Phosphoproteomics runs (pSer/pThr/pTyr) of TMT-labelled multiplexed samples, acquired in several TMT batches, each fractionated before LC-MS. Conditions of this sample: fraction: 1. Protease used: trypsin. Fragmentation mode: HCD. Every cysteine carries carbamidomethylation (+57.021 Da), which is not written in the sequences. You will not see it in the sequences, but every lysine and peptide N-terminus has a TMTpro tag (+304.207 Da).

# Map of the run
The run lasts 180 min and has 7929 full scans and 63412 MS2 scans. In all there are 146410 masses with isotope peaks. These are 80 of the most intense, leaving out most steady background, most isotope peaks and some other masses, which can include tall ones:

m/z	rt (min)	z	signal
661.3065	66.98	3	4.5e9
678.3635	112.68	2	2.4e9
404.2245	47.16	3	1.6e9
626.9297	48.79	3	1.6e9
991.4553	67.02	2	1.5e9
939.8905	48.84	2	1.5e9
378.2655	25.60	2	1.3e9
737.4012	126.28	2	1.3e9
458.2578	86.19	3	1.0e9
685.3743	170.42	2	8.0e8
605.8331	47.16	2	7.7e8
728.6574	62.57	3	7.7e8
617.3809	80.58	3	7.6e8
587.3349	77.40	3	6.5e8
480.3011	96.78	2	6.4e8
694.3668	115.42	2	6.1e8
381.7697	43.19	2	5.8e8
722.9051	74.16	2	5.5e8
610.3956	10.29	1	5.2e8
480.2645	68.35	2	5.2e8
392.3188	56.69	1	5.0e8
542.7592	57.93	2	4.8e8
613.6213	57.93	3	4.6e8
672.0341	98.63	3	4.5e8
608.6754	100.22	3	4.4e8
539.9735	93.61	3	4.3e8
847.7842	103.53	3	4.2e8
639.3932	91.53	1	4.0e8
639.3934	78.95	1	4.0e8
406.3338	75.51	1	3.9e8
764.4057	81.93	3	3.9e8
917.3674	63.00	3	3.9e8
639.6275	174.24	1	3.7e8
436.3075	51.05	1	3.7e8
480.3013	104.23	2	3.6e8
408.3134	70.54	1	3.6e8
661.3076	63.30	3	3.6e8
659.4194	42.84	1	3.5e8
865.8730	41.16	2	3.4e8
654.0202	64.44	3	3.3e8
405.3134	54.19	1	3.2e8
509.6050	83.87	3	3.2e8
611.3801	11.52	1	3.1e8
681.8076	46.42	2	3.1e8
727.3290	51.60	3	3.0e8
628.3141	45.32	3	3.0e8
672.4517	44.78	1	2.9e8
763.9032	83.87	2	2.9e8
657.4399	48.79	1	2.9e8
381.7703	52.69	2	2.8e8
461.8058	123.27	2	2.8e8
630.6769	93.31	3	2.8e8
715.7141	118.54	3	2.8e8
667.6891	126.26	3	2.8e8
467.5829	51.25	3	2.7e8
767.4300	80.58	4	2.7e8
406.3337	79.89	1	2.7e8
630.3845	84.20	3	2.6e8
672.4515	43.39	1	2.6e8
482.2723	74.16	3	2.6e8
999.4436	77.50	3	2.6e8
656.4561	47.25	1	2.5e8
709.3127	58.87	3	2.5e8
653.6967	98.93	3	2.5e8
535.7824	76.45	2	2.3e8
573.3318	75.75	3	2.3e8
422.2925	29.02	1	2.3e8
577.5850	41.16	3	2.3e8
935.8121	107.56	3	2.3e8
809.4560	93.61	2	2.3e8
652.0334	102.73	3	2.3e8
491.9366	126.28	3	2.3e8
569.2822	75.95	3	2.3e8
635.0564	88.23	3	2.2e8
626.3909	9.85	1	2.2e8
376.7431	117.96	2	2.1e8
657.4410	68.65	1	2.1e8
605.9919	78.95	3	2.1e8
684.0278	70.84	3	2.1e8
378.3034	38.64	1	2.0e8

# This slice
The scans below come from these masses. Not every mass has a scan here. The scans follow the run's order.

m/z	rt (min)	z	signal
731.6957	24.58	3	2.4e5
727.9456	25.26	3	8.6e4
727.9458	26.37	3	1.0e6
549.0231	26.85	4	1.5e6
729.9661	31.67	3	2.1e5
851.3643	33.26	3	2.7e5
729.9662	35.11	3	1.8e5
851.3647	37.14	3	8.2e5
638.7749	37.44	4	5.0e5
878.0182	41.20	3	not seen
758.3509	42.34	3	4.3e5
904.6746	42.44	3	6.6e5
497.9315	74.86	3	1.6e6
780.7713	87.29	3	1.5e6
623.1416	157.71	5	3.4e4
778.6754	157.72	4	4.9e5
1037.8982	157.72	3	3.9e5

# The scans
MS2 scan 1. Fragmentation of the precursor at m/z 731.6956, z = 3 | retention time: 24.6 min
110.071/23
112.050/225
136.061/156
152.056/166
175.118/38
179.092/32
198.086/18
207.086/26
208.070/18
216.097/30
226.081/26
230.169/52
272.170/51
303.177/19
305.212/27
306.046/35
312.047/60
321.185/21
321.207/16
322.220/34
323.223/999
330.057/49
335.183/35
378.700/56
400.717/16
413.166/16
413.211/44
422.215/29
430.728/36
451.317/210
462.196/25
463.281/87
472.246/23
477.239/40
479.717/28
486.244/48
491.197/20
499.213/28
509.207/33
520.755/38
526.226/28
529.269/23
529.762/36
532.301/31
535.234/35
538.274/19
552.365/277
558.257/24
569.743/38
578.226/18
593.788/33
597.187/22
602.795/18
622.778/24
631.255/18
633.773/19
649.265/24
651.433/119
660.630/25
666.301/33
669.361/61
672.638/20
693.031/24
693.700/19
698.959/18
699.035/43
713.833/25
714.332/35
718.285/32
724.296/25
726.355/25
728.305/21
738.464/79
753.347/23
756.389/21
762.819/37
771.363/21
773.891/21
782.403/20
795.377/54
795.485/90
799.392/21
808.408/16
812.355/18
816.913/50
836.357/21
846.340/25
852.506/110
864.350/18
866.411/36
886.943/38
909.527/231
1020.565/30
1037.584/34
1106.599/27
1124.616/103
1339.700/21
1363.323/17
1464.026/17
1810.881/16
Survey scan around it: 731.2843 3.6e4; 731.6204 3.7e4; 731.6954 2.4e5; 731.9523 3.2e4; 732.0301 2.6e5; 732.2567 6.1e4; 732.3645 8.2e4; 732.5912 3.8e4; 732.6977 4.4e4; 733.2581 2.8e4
Proposed peptide: ASS[Phospho]HSSQSQGGGSVTK (98%)
Fragment assignments:
110.071: imm(H)
198.086: int(SQ-H2O)
216.097: int(SQ)
305.212: tag ion
335.183: b4-H3PO4++
378.700: b5-H3PO4++
422.215: b6-H3PO4++
451.317: y1+
462.196: b6-H2O++
463.281: b2+
486.244: b7-H3PO4++
526.226: b7-H2O++
529.762: b8-H3PO4++
532.301: b3-H3PO4+
535.234: b7++
552.365: y2+
569.743: b8-H2O++
593.788: b9-H3PO4++
633.773: b9-H2O++
651.433: y3+
669.361: b4-H3PO4+
699.035: prec-H3PO4+++
728.305: b12++
738.464: y4+
756.389: b5-H3PO4+
762.819: b13-H2O++
773.891: y13-NH3++
782.403: y13++
795.485: y5+
812.355: b14-H2O++
816.913: y14-H3PO4++
836.357: b5-H2O+
852.506: y6+
909.527: y7+
1020.565: y8-NH3+
1037.584: y8+
1106.599: y9-H2O+
1124.616: y9+
1339.700: y11+

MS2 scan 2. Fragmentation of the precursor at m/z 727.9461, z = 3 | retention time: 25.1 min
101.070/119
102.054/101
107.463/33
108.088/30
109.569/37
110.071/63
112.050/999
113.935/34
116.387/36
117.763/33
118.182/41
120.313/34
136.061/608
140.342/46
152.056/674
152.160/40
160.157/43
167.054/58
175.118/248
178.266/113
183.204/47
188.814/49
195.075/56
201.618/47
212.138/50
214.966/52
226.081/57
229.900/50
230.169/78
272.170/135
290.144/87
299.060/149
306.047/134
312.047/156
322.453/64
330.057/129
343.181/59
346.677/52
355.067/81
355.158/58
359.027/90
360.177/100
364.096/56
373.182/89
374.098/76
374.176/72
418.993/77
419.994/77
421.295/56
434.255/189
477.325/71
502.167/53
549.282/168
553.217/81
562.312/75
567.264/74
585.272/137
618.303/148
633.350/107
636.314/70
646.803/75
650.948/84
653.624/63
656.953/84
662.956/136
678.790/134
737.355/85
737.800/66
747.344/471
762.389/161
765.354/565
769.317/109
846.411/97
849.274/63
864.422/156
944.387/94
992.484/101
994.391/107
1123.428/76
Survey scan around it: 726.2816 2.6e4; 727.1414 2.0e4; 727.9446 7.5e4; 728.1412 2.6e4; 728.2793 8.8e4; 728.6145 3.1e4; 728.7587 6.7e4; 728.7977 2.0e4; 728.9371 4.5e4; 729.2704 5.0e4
Proposed peptide: EDSEVQNES[Phospho]DGHT[Phospho]DR (85%)
Fragment assignments:
101.070: imm(Q)
102.054: imm(E)
110.071: imm(H)
175.118: y1+
290.144: y2+
373.182: y3-H3PO4+
434.255: b1+
549.282: b2+
567.264: y5-H3PO4+
618.303: b3-H2O+
636.314: b3+
737.355: a4+
747.344: b4-H2O+
765.354: b4+
846.411: b5-H2O+
864.422: b5+
992.484: b6+

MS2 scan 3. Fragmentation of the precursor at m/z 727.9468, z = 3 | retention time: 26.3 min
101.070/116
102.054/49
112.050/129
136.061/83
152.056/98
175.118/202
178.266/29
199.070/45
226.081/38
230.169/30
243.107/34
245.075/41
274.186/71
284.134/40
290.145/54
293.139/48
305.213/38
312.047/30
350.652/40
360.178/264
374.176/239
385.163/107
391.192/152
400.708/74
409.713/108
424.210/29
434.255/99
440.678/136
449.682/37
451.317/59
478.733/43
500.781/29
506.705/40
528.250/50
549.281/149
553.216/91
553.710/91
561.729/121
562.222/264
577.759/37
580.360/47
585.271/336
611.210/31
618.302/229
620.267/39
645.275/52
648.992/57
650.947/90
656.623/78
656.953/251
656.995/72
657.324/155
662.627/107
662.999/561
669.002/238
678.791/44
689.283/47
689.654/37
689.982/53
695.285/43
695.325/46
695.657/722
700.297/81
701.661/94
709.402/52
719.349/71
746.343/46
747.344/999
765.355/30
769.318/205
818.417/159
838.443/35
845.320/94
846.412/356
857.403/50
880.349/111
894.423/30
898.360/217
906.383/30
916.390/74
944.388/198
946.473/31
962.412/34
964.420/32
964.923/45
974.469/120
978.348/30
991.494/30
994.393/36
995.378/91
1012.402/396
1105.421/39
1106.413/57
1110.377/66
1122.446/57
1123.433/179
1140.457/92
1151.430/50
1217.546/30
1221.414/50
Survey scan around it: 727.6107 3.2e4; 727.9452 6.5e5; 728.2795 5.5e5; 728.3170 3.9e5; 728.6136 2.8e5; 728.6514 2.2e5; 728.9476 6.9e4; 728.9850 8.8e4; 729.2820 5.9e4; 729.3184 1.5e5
The same precursor as scan 2. A modification may sit on another residue here, which would move the fragments between the two sites. The peaks in common include that scan's b1+, b2+, y1+ and y2+.
Proposed peptide: EDS[Phospho]EVQNES[Phospho]DGHTDR (99%)
Fragment assignments:
101.070: imm(Q)
102.054: imm(E)
175.118: y1+
243.107: int(QN)
284.134: y5-H2O++
290.145: y2+
293.139: y5++
305.213: tag ion
350.652: y6++
385.163: y7-H3PO4++
391.192: y3+
434.255: b1+
449.682: y8-H3PO4++
506.705: y9-H3PO4++
528.250: y4+
549.281: b2+
585.271: y5+
611.210: y10-NH3++
618.302: b3-H3PO4+
620.267: y11-H3PO4++
695.285: prec-H3PO4+++
700.297: y6+
747.344: b4-H3PO4+
769.318: y7-H3PO4+
845.320: b4+
846.412: b5-H3PO4+
898.360: y8-H3PO4+
916.390: a5+
944.388: b5+
974.469: b6-H3PO4+
1012.402: y9-H3PO4+
1110.377: y9+
1140.457: y10-H3PO4+
1217.546: b8-H3PO4+
1221.414: y10-NH3+

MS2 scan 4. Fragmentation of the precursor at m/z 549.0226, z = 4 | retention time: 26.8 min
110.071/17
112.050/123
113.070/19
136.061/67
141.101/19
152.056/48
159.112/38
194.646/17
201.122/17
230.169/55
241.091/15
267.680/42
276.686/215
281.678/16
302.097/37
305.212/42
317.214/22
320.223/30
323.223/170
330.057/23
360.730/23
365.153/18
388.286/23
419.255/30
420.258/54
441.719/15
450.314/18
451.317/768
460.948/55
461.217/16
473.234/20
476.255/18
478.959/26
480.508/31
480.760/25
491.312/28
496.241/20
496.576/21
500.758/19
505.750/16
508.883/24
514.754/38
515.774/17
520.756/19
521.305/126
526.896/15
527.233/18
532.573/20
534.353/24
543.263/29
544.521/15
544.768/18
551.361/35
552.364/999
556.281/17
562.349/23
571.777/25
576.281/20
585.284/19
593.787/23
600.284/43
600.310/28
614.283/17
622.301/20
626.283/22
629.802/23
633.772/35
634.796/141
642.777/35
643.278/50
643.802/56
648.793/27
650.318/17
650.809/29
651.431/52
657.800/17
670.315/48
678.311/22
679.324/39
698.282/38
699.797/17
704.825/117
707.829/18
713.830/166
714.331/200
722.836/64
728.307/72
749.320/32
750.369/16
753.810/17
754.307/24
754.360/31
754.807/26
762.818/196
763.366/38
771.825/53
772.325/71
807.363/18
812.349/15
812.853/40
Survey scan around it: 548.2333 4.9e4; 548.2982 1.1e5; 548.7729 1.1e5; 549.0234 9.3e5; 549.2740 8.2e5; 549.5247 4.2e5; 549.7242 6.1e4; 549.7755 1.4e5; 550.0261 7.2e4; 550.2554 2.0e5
Proposed peptide: ASSHS[Phospho]SQSQGGGSVTK (20%); or ASSHSSQS[Phospho]QGGGSVTK (15%); or ASSHSS[Phospho]QSQGGGSVTK (15%); or AS[Phospho]SHSSQSQGGGSVTK (10%)
The site of the modification is ambiguous.
Fragment assignments, taking the likeliest candidate:
110.071: imm(H)
201.122: int(VT)
267.680: y2-H2O++
276.686: y2++
305.212: tag ion
317.214: y3-H2O++
360.730: y4-H2O++
451.317: y1+
534.353: y2-H2O+
544.521: prec-H2O++++
544.768: prec-NH3++++
552.364: y2+
593.787: b9-H3PO4++
622.301: b10-H3PO4++
633.772: b9-H2O++
642.777: b9++
643.278: b9++ isotope
650.809: b11-H3PO4++
651.431: y3+
679.324: b12-H3PO4++
699.797: b11++
722.836: b13-H3PO4++
728.307: b12++
762.818: b13-H2O++
771.825: b13++
772.325: b13++ isotope
812.349: b14-H2O++

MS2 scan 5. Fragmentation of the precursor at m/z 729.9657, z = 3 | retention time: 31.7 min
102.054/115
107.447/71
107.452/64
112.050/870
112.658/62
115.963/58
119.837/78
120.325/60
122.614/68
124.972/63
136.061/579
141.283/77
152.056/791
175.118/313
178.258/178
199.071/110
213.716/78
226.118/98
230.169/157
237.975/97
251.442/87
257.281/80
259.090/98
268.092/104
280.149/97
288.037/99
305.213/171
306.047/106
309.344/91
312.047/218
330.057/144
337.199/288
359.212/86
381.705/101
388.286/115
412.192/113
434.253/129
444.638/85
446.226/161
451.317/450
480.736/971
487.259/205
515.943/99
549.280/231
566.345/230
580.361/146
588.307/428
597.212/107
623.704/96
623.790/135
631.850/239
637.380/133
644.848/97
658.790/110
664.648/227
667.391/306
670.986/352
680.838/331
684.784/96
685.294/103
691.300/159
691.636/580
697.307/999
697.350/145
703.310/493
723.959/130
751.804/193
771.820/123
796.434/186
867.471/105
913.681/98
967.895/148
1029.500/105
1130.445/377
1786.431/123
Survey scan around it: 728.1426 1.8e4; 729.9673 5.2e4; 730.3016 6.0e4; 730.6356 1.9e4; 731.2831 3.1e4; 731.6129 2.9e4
Proposed peptide: EDGRES[Phospho]PSY[Phospho]DTPSQR (85%); or EDGRES[Phospho]PS[Phospho]YDTPSQR (10%)
The site of the modification is ambiguous.
Fragment assignments, taking the likeliest candidate:
102.054: imm(E)
175.118: y1+
305.213: tag ion
381.705: b4++
434.253: b1+
446.226: b5++
480.736: b6-H3PO4++
487.259: y4+
549.280: b2+
588.307: y5+
697.307: prec-H3PO4+++
723.959: prec-H2O+++
751.804: b10-H3PO4++
1130.445: y9+

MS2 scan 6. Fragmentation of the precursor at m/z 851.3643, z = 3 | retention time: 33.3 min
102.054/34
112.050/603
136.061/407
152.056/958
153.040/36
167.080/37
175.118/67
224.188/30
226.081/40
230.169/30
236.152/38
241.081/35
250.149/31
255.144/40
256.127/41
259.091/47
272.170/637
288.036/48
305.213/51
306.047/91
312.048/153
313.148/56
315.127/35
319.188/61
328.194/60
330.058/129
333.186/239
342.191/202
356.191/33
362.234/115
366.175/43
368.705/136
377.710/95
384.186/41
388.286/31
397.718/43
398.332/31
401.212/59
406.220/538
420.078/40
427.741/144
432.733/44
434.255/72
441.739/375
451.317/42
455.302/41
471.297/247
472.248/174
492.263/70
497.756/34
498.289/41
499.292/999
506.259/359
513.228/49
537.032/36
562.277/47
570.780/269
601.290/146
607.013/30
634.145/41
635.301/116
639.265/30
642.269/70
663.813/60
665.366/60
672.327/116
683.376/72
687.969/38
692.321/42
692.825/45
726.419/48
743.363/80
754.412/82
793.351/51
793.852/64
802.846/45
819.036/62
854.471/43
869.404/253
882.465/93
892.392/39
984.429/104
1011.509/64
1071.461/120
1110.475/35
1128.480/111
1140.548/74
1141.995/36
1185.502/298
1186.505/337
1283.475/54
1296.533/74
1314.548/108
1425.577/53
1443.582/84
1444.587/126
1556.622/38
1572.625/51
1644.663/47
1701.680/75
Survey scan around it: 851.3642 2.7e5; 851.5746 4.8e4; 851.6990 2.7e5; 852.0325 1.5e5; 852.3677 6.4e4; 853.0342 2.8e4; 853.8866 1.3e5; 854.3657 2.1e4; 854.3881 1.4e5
Proposed peptide: GHPSAGAEEEGGSDGS[Phospho]AAEAEPR (99%)
Fragment assignments:
102.054: imm(E)
175.118: y1+
241.081: int(EE-H2O)
250.149: b2++
255.144: y2-NH3+
256.127: int(PSA)
259.091: int(EE)
272.170: y2+
305.213: tag ion
313.148: int(PSAG)
333.186: b4-H2O++
342.191: b4++
362.234: b1+
368.705: b5-H2O++
377.710: b5++
384.186: y3-NH3+
401.212: y3+
406.220: b6++
432.733: b7-H2O++
441.739: b7++
471.297: a2+
472.248: y4+
499.292: b2+
506.259: b8++
513.228: int(PSAGAE)
570.780: b9++
601.290: y5+
635.301: b10++
663.813: b11++
665.366: b4-H2O+
672.327: y6+
683.376: b4+
692.321: b12++
692.825: b12++ isotope
726.419: a5+
743.363: y7+
754.412: b5+
793.351: b14++
793.852: b14++ isotope
854.471: a7+
869.404: y9-H3PO4+
882.465: b7+
984.429: y10-H3PO4+
1011.509: b8+
1071.461: y11-H3PO4+
1128.480: y12-H3PO4+
1140.548: b9+
1185.502: y13-H3PO4+
1186.505: y13-H3PO4+ isotope
1283.475: y13+
1314.548: y14-H3PO4+
1443.582: y15-H3PO4+
1444.587: y15-H3PO4+ isotope
1572.625: y16-H3PO4+

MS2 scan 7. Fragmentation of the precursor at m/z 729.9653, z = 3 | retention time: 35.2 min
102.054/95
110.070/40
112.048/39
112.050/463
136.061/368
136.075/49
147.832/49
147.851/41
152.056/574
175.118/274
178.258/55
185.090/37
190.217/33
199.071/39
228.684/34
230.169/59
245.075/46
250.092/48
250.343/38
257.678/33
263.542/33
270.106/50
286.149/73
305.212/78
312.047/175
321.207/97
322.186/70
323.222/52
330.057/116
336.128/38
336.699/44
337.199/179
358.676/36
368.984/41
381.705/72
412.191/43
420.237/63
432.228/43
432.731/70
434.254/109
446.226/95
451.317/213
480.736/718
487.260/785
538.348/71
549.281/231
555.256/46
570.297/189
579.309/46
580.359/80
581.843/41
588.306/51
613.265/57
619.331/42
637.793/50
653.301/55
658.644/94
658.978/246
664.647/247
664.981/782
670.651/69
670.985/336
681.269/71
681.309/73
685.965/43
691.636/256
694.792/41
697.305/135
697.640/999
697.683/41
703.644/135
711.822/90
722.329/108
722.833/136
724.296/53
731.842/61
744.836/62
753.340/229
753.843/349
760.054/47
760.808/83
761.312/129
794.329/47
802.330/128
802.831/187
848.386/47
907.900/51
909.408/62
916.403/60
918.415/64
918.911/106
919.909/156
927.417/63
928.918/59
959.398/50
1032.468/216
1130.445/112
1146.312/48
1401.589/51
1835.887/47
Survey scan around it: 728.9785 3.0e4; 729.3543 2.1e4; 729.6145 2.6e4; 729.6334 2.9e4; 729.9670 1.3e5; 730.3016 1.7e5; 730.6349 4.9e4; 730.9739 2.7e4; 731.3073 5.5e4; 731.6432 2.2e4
The same precursor as scan 5, but 3 min later. A modification may sit on another residue here, which would move the fragments between the two sites. Recurring here: that scan's b1+, b2+, b4++, b5++, y1+, y4+ and y9+.
Proposed peptide: EDGRES[Phospho]PSYDT[Phospho]PSQR (99%)
Fragment assignments:
102.054: imm(E)
136.075: imm(Y)
175.118: y1+
286.149: y2-NH3+
305.212: tag ion
381.705: b4++
434.254: b1+
446.226: b5++
480.736: b6-H3PO4++
487.260: y4+
549.281: b2+
570.297: y5-H3PO4+
697.305: prec-H3PO4+++
711.822: b10-H3PO4++
724.296: prec-NH3+++
760.808: b10++
761.312: b10++ isotope
802.330: b11-H3PO4++
802.831: b11-H3PO4++ isotope
848.386: y7-H3PO4+
1032.468: y9-H3PO4+
1130.445: y9+

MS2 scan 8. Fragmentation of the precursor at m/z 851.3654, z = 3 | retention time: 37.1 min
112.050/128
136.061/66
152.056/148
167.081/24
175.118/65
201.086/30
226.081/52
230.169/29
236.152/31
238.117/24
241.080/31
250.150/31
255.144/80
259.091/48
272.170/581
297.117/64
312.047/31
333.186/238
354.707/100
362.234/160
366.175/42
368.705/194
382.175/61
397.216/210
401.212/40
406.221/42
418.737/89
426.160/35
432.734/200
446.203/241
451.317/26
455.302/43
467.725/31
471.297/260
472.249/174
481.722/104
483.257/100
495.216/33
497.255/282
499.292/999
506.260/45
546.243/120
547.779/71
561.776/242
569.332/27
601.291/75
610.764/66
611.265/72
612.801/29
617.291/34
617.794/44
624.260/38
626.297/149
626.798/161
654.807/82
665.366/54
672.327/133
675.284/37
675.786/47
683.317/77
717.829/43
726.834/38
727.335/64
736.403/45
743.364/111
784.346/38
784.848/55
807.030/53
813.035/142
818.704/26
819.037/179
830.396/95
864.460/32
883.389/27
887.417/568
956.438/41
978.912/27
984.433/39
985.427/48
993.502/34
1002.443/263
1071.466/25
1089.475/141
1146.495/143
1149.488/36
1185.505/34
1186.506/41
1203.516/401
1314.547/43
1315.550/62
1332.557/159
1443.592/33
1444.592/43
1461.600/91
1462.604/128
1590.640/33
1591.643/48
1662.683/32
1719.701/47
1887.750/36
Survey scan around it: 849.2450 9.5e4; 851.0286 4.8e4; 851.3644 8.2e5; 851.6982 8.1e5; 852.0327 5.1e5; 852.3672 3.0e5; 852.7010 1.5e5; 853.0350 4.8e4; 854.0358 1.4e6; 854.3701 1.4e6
The same precursor as scan 6, but 4 min later. A modification may sit on another residue here, which would move the fragments between the two sites. The peaks in common include scan 6's b2++, y1+, y2+, y3+, y4+, y5+, y6+ and y7+.
Proposed peptide: GHPS[Phospho]AGAEEEGGSDGSAAEAEPR (99%)
Fragment assignments:
175.118: y1+
201.086: int(AE)
241.080: int(EE-H2O)
250.150: b2++
255.144: y2-NH3+
259.091: int(EE)
272.170: y2+
333.186: b4-H3PO4++
362.234: b1+
368.705: b5-H3PO4++
382.175: b4++
397.216: b6-H3PO4++
401.212: y3+
432.734: b7-H3PO4++
446.203: b6++
471.297: a2+
472.249: y4+
481.722: b7++
497.255: b8-H3PO4++
499.292: b2+
546.243: b8++
561.776: b9-H3PO4++
601.291: y5+
610.764: b9++
611.265: b9++ isotope
626.297: b10-H3PO4++
626.798: b10-H3PO4++ isotope
654.807: b11-H3PO4++
665.366: b4-H3PO4+
672.327: y6+
675.284: b10++
675.786: b10++ isotope
683.317: b12-H3PO4++
726.834: b13-H3PO4++
727.335: b13-H3PO4++ isotope
736.403: b5-H3PO4+
743.364: y7+
784.346: b14-H3PO4++
784.848: b14-H3PO4++ isotope
818.704: prec-H3PO4+++
830.396: y8+
864.460: b7-H3PO4+
887.417: y9+
984.433: y10-H2O+
993.502: b8-H3PO4+
1002.443: y10+
1071.466: y11-H2O+
1089.475: y11+
1146.495: y12+
1185.505: y13-H2O+
1186.506: y13-H2O+ isotope
1203.516: y13+
1314.547: y14-H2O+
1315.550: y14-H2O+ isotope
1332.557: y14+
1443.592: y15-H2O+
1444.592: y15-H2O+ isotope
1461.600: y15+
1462.604: y15+ isotope
1590.640: y16+
1591.643: y16+ isotope

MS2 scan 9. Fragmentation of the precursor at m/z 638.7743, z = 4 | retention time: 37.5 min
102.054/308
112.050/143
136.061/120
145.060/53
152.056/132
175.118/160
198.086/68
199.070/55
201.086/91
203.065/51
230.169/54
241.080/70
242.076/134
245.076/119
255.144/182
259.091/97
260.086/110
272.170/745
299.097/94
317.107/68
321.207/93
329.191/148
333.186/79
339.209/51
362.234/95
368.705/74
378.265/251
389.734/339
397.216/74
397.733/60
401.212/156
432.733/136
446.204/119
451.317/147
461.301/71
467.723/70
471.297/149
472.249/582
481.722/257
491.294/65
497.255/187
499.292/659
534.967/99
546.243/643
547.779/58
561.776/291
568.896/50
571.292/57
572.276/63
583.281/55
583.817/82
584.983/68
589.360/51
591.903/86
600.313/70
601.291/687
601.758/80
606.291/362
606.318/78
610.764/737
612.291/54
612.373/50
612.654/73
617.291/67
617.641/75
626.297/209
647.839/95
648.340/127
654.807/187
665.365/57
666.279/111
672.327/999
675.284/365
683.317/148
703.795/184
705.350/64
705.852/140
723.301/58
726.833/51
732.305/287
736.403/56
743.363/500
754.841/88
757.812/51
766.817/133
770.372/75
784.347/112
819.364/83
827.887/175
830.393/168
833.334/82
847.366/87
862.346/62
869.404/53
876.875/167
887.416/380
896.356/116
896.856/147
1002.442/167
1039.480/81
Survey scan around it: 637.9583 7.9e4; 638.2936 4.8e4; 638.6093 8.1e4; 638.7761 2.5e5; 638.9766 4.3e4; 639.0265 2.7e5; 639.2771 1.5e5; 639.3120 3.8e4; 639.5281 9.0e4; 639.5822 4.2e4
The same neutral mass as scan 6, at another charge, but 4 min later. A modification may sit on another residue here, which would move the fragments between the two sites. The peaks in common include that scan's b2+, y1+, y2+, y3+, y4+, y5+, y6+ and y7+.
Proposed peptide: GHPS[Phospho]AGAEEEGGSDGSAAEAEPR (98%)
Fragment assignments:
102.054: imm(E)
145.060: int(GS)
175.118: y1+
201.086: int(AE)
203.065: int(SD)
241.080: int(EE-H2O)
242.076: int(GSD-H2O)
255.144: y2-NH3+
259.091: int(EE)
260.086: int(GSD)
272.170: y2+
317.107: int(GGSD)
333.186: b4-H3PO4++
362.234: b1+
368.705: b5-H3PO4++
397.216: b6-H3PO4++
401.212: y3+
432.733: b7-H3PO4++
446.204: b6++
471.297: a2+
472.249: y4+
481.722: b7++
497.255: b8-H3PO4++
499.292: b2+
546.243: b8++
561.776: b9-H3PO4++
583.281: y5-H2O+
601.291: y5+
601.758: b9-H2O++
610.764: b9++
626.297: b10-H3PO4++
654.807: b11-H3PO4++
665.365: b4-H3PO4+
666.279: b10-H2O++
672.327: y6+
675.284: b10++
683.317: b12-H3PO4++
703.795: b11++
723.301: b12-H2O++
726.833: b13-H3PO4++
732.305: b12++
736.403: b5-H3PO4+
743.363: y7+
766.817: b13-H2O++
784.347: b14-H3PO4++
830.393: y8+
833.334: b14++
869.404: y9-H2O+
887.416: y9+
896.356: b16-H2O++
896.856: b16-H2O++ isotope
1002.442: y10+

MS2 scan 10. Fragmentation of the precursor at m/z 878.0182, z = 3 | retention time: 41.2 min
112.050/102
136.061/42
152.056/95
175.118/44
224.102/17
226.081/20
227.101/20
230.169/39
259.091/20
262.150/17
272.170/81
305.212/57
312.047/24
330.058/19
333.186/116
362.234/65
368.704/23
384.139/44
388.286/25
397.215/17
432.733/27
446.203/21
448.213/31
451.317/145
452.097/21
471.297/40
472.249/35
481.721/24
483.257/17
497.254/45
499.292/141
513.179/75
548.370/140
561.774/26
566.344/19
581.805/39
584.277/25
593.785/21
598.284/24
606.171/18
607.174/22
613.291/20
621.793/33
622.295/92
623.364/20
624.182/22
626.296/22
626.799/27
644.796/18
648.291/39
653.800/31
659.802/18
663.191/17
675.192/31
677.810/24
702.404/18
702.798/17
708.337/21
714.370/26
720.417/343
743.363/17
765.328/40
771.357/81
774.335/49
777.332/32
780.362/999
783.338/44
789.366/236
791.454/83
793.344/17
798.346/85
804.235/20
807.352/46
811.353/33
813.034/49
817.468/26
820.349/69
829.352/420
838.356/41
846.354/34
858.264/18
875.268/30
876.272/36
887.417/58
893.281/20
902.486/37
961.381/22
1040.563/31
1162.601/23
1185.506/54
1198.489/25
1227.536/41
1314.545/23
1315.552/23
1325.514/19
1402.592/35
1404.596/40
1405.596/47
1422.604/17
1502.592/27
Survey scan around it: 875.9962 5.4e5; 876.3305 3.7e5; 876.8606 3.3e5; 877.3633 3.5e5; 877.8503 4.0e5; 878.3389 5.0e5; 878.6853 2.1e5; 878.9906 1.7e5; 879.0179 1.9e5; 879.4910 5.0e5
Compared with scan 8, the neutral mass is about 79.96 Da heavier. The peaks in common include that scan's b2+, b6++, b7++, y1+, y2+, y4+, y7+ and y9+.
Proposed peptide: GHPS[Phospho]AGAEEEGGS[Phospho]DGSAAEAEPR (95%)
Fragment assignments:
175.118: y1+
272.170: y2+
305.212: tag ion
333.186: b4-H3PO4++
362.234: b1+
368.704: b5-H3PO4++
397.215: b6-H3PO4++
432.733: b7-H3PO4++
446.203: b6++
471.297: a2+
472.249: y4+
481.721: b7++
497.254: b8-H3PO4++
499.292: b2+
561.774: b9-H3PO4++
626.296: b10-H3PO4++
626.799: b10-H3PO4++ isotope
743.363: y7+
887.417: y9+
1185.506: y13-H3PO4+
1314.545: y14-H3PO4+
1315.552: y14-H3PO4+ isotope

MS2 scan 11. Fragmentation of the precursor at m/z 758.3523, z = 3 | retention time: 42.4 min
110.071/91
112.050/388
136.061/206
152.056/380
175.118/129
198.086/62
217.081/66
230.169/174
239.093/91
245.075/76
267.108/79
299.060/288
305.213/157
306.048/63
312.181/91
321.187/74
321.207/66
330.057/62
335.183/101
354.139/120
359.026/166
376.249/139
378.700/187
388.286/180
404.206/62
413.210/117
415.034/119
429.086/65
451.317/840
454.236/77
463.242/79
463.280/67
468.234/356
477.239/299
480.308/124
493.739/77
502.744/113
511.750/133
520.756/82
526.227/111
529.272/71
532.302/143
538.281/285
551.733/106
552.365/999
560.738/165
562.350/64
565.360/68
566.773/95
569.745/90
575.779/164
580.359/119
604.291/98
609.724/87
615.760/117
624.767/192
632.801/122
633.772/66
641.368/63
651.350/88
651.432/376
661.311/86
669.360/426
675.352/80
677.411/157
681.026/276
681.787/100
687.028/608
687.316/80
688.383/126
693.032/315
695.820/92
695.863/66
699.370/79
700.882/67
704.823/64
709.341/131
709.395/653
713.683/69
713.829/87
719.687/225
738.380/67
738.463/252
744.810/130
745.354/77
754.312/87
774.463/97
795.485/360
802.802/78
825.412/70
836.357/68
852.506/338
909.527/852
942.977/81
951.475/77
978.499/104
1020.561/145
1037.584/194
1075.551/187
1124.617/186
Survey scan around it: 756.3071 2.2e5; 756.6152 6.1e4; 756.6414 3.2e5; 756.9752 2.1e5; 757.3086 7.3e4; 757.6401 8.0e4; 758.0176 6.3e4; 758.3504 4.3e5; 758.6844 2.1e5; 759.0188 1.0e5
Against scan 1, the neutral mass is about 79.97 Da heavier. The peaks in common include that scan's y2+, y3+, y4+, y5+, y6+, y7+, y8+ and y9+.
Proposed peptide: ASS[Phospho]HSS[Phospho]QSQGGGSVTK (75%); or ASS[Phospho]HS[Phospho]SQSQGGGSVTK (20%)
The site of the modification is ambiguous.
Fragment assignments, taking the likeliest candidate:
110.071: imm(H)
305.213: tag ion
335.183: b4-H3PO4++
376.249: b1+
378.700: b5-H3PO4++
451.317: y1+
463.280: b2+
526.227: b7-H3PO4++
532.302: b3-H3PO4+
552.365: y2+
569.745: b8-H3PO4++
609.724: b8-H2O++
633.772: b9-H3PO4++
651.432: y3+
669.360: b4-H3PO4+
738.463: y4+
795.485: y5+
802.802: b13-H2O++
836.357: b5-H2O+
852.506: y6+
909.527: y7+
1020.561: y8-NH3+
1037.584: y8+
1124.617: y9+

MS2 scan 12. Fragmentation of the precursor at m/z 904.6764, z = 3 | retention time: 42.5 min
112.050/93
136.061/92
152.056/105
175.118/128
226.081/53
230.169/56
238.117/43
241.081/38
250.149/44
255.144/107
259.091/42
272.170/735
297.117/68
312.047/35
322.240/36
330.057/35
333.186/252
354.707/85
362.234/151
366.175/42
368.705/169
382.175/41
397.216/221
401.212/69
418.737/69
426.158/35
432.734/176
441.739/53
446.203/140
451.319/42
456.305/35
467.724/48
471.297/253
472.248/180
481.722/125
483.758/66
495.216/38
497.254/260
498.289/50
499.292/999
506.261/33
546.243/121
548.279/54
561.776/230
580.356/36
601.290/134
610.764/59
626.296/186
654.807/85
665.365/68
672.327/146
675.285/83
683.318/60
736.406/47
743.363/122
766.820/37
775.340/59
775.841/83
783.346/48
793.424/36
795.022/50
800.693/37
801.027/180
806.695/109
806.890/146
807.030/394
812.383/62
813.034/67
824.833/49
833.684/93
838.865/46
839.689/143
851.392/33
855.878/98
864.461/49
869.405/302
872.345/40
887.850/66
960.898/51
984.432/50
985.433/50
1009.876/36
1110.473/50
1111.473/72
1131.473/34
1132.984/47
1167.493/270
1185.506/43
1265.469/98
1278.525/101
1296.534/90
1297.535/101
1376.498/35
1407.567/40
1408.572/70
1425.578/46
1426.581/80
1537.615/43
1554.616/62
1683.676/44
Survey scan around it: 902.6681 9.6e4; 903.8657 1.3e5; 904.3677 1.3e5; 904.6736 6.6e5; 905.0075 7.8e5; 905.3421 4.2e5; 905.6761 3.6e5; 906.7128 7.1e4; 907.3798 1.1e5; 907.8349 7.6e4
Against scan 10, this peptide measures about 79.97 Da heavier. Shared peaks include that scan's b1+, b2+, b6++, b7++, y1+, y2+, y4+ and y7+.
Proposed peptide: GHPS[Phospho]AGAEEEGGS[Phospho]DGS[Phospho]AAEAEPR (99%)
Fragment assignments:
175.118: y1+
241.081: int(EE-H2O)
250.149: b2++
255.144: y2-NH3+
259.091: int(EE)
272.170: y2+
333.186: b4-H3PO4++
362.234: b1+
368.705: b5-H3PO4++
382.175: b4++
397.216: b6-H3PO4++
401.212: y3+
432.734: b7-H3PO4++
446.203: b6++
471.297: a2+
472.248: y4+
481.722: b7++
497.254: b8-H3PO4++
499.292: b2+
546.243: b8++
561.776: b9-H3PO4++
601.290: y5+
610.764: b9++
626.296: b10-H3PO4++
654.807: b11-H3PO4++
665.365: b4-H3PO4+
672.327: y6+
675.285: b10++
683.318: b12-H3PO4++
736.406: b5-H3PO4+
743.363: y7+
766.820: b13-H3PO4++
793.424: b6-H3PO4+
812.383: y8-H3PO4+
864.461: b7-H3PO4+
869.405: y9-H3PO4+
984.432: y10-H3PO4+
985.433: y10-H3PO4+ isotope
1265.469: y13-H3PO4+

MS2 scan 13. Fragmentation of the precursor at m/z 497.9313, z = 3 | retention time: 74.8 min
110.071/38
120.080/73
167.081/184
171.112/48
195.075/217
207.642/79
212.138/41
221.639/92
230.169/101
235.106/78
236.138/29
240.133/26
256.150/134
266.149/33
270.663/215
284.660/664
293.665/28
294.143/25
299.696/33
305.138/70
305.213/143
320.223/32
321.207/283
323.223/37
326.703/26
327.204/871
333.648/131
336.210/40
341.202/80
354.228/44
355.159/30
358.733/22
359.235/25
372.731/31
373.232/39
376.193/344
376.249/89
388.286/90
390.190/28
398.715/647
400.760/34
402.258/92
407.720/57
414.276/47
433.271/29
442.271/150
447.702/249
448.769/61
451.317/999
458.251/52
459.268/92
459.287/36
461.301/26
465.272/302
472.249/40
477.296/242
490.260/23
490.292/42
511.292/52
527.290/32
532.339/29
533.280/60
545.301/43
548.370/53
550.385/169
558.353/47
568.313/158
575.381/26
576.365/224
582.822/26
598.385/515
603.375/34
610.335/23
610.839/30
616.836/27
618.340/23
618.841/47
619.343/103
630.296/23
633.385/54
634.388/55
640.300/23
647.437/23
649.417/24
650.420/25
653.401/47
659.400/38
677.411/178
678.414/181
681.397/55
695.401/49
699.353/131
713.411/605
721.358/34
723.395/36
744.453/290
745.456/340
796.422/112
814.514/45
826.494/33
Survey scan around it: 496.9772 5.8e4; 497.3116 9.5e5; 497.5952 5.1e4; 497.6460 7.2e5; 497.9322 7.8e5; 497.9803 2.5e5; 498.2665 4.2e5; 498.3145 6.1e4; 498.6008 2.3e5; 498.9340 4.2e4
Proposed peptide: HS[Phospho]GIDFK (99%)
Fragment assignments:
110.071: imm(H)
120.080: imm(F)
171.112: int(GI)
221.639: b1++
256.150: b2-H3PO4++
284.660: b3-H3PO4++
299.696: y2++
305.138: b2++
305.213: tag ion
333.648: b3++
341.202: b4-H3PO4++
390.190: b4++
398.715: b5-H3PO4++
414.276: a1+
442.271: b1+
447.702: b5++
451.317: y1+
465.272: prec-H3PO4+++
472.249: b6-H3PO4++
511.292: b2-H3PO4+
568.313: b3-H3PO4+
598.385: y2+
681.397: b4-H3PO4+
695.401: y3-H2O+
713.411: y3+
796.422: b5-H3PO4+
826.494: y4+

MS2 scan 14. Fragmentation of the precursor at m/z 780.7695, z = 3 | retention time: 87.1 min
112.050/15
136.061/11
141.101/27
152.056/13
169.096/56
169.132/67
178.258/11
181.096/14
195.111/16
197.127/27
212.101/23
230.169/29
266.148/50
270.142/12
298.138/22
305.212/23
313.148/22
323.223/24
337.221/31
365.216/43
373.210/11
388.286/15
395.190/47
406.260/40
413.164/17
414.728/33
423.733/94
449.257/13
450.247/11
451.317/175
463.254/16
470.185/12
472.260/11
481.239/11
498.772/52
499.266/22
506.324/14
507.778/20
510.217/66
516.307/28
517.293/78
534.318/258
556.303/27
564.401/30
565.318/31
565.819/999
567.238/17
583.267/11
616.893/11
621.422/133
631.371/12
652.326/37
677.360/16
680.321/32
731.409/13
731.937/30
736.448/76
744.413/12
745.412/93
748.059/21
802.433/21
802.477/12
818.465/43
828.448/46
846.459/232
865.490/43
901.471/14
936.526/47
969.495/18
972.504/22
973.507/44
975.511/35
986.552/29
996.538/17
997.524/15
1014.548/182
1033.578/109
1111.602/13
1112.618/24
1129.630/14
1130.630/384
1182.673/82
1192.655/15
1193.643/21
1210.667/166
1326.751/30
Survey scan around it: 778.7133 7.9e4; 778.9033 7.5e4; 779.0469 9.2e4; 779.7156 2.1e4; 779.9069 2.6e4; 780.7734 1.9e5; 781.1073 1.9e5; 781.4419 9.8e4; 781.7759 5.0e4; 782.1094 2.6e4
Proposed peptide: TQPNTPAPVPPAEDGIK (99%)
Fragment assignments:
141.101: int(PA-CO)
169.096: int(PA)
169.132: int(PV-CO)
195.111: int(PP)
197.127: int(PV)
212.101: int(PN)
266.148: int(PAP)
270.142: int(TPA)
298.138: int(PAE)
305.212: tag ion
313.148: int(PNT)
365.216: int(PAPV)
395.190: int(PPAE)
406.260: b1+
413.164: int(PAED)
451.317: y1+
470.185: int(PAEDG)
481.239: int(PNTPA)
506.324: a2+
510.217: int(PPAED)
516.307: b2-H2O+
517.293: y7++
534.318: b2+
564.401: y2+
565.819: y8++
567.238: int(PPAEDG)
583.267: int(PAEDGI)
621.422: y3+
631.371: b3+
736.448: y4+
745.412: b4+
818.465: a5+
828.448: b5-H2O+
846.459: b5+
865.490: y5+
936.526: y6+
986.552: a7+
996.538: b7-H2O+
997.524: b7-NH3+
1014.548: b7+
1033.578: y7+
1111.602: b8+
1112.618: y8-H2O+
1130.630: y8+
1182.673: a9+
1192.655: b9-H2O+
1193.643: b9-NH3+
1210.667: b9+
1326.751: y10+

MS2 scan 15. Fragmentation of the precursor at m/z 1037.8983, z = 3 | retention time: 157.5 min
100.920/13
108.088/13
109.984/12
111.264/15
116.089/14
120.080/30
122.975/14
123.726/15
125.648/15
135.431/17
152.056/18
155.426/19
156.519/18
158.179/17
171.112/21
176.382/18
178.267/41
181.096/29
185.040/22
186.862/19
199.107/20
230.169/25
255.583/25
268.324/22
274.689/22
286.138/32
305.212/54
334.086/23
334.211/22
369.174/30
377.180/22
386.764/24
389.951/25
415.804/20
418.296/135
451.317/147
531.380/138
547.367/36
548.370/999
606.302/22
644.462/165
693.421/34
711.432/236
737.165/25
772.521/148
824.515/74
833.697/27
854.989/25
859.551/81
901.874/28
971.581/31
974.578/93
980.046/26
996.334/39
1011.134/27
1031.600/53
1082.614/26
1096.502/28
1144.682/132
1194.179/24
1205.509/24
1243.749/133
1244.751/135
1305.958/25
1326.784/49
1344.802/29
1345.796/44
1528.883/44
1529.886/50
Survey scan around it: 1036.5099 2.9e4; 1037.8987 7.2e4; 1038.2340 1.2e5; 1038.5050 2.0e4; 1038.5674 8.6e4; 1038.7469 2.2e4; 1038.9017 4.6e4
Proposed peptide: LIIQSN[Deamidated]GLVT[Phospho]TTPTSTQFLYPK (90%)
Fragment assignments:
120.080: imm(F)
171.112: int(GL)
181.096: int(TP-H2O)
199.107: int(TP)
274.689: y2++
286.138: int(N[Deamidated]GL)
305.212: tag ion
377.180: int(TQF)
418.296: b1+
451.317: y1+
531.380: b2+
548.370: y2+
644.462: b3+
693.421: y3-H2O+
711.432: y3+
772.521: b4+
824.515: y4+
859.551: b5+
971.581: y5+
974.578: b6+
1031.600: b7+
1082.614: y6-NH3+
1144.682: b8+
1243.749: b9+
1244.751: b9+ isotope
1326.784: b10-H3PO4+
1528.883: b12-H3PO4+
1529.886: b12-H3PO4+ isotope

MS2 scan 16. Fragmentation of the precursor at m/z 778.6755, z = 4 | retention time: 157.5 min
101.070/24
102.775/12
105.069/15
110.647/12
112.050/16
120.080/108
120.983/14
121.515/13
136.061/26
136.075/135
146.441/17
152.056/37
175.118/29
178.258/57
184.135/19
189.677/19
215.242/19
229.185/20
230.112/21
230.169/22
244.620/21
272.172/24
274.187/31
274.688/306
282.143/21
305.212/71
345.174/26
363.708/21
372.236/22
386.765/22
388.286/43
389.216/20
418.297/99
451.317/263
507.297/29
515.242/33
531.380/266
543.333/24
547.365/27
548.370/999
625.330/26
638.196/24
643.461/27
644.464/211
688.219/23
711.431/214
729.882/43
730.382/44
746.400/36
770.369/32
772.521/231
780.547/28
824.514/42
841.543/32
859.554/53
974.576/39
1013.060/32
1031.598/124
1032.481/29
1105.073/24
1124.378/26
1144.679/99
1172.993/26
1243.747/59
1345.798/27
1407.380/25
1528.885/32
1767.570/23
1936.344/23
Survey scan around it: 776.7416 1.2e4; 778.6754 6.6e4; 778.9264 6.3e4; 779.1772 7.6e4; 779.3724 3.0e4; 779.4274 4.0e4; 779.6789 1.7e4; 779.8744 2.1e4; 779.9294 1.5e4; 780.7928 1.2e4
Same neutral mass as scan 15, in a different charge state and at about the same time. Shared peaks include scan 15's b7+, b8+, b9+, y1+, y2+, y2++, y3+ and y4+.
Proposed peptide: LIIQSN[Deamidated]GLVT[Phospho]TTPTSTQFLYPK (90%)
Fragment assignments:
101.070: imm(Q)
120.080: imm(F)
136.075: imm(Y)
230.112: int(TQ)
274.688: y2++
305.212: tag ion
389.216: int(QFL)
418.297: b1+
451.317: y1+
515.242: int(PTSTQ)
531.380: b2+
548.370: y2+
644.464: b3+
711.431: y3+
772.521: b4+
824.514: y4+
841.543: b5-H2O+
859.554: b5+
974.576: b6+
1031.598: b7+
1144.679: b8+
1243.747: b9+
1528.885: b12-H3PO4+

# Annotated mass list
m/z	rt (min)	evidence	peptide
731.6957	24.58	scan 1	ASS[Phospho]HSSQSQGGGSVTK
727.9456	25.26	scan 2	EDSEVQNES[Phospho]DGHT[Phospho]DR
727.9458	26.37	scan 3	EDS[Phospho]EVQNES[Phospho]DGHTDR
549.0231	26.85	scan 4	ASSHS[Phospho]SQSQGGGSVTK (only a guess)
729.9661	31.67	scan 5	EDGRES[Phospho]PSY[Phospho]DTPSQR (site uncertain)
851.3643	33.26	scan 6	GHPSAGAEEEGGSDGS[Phospho]AAEAEPR
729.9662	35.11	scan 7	EDGRES[Phospho]PSYDT[Phospho]PSQR
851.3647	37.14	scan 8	GHPS[Phospho]AGAEEEGGSDGSAAEAEPR
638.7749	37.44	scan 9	GHPS[Phospho]AGAEEEGGSDGSAAEAEPR
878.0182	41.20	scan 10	GHPS[Phospho]AGAEEEGGS[Phospho]DGSAAEAEPR
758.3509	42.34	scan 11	ASS[Phospho]HSS[Phospho]QSQGGGSVTK (site uncertain)
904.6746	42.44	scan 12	GHPS[Phospho]AGAEEEGGS[Phospho]DGS[Phospho]AAEAEPR
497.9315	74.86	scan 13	HS[Phospho]GIDFK
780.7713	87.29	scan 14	TQPNTPAPVPPAEDGIK
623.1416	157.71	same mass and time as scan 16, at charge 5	LIIQSN[Deamidated]GLVT[Phospho]TTPTSTQFLYPK
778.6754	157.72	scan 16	LIIQSN[Deamidated]GLVT[Phospho]TTPTSTQFLYPK
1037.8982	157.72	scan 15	LIIQSN[Deamidated]GLVT[Phospho]TTPTSTQFLYPK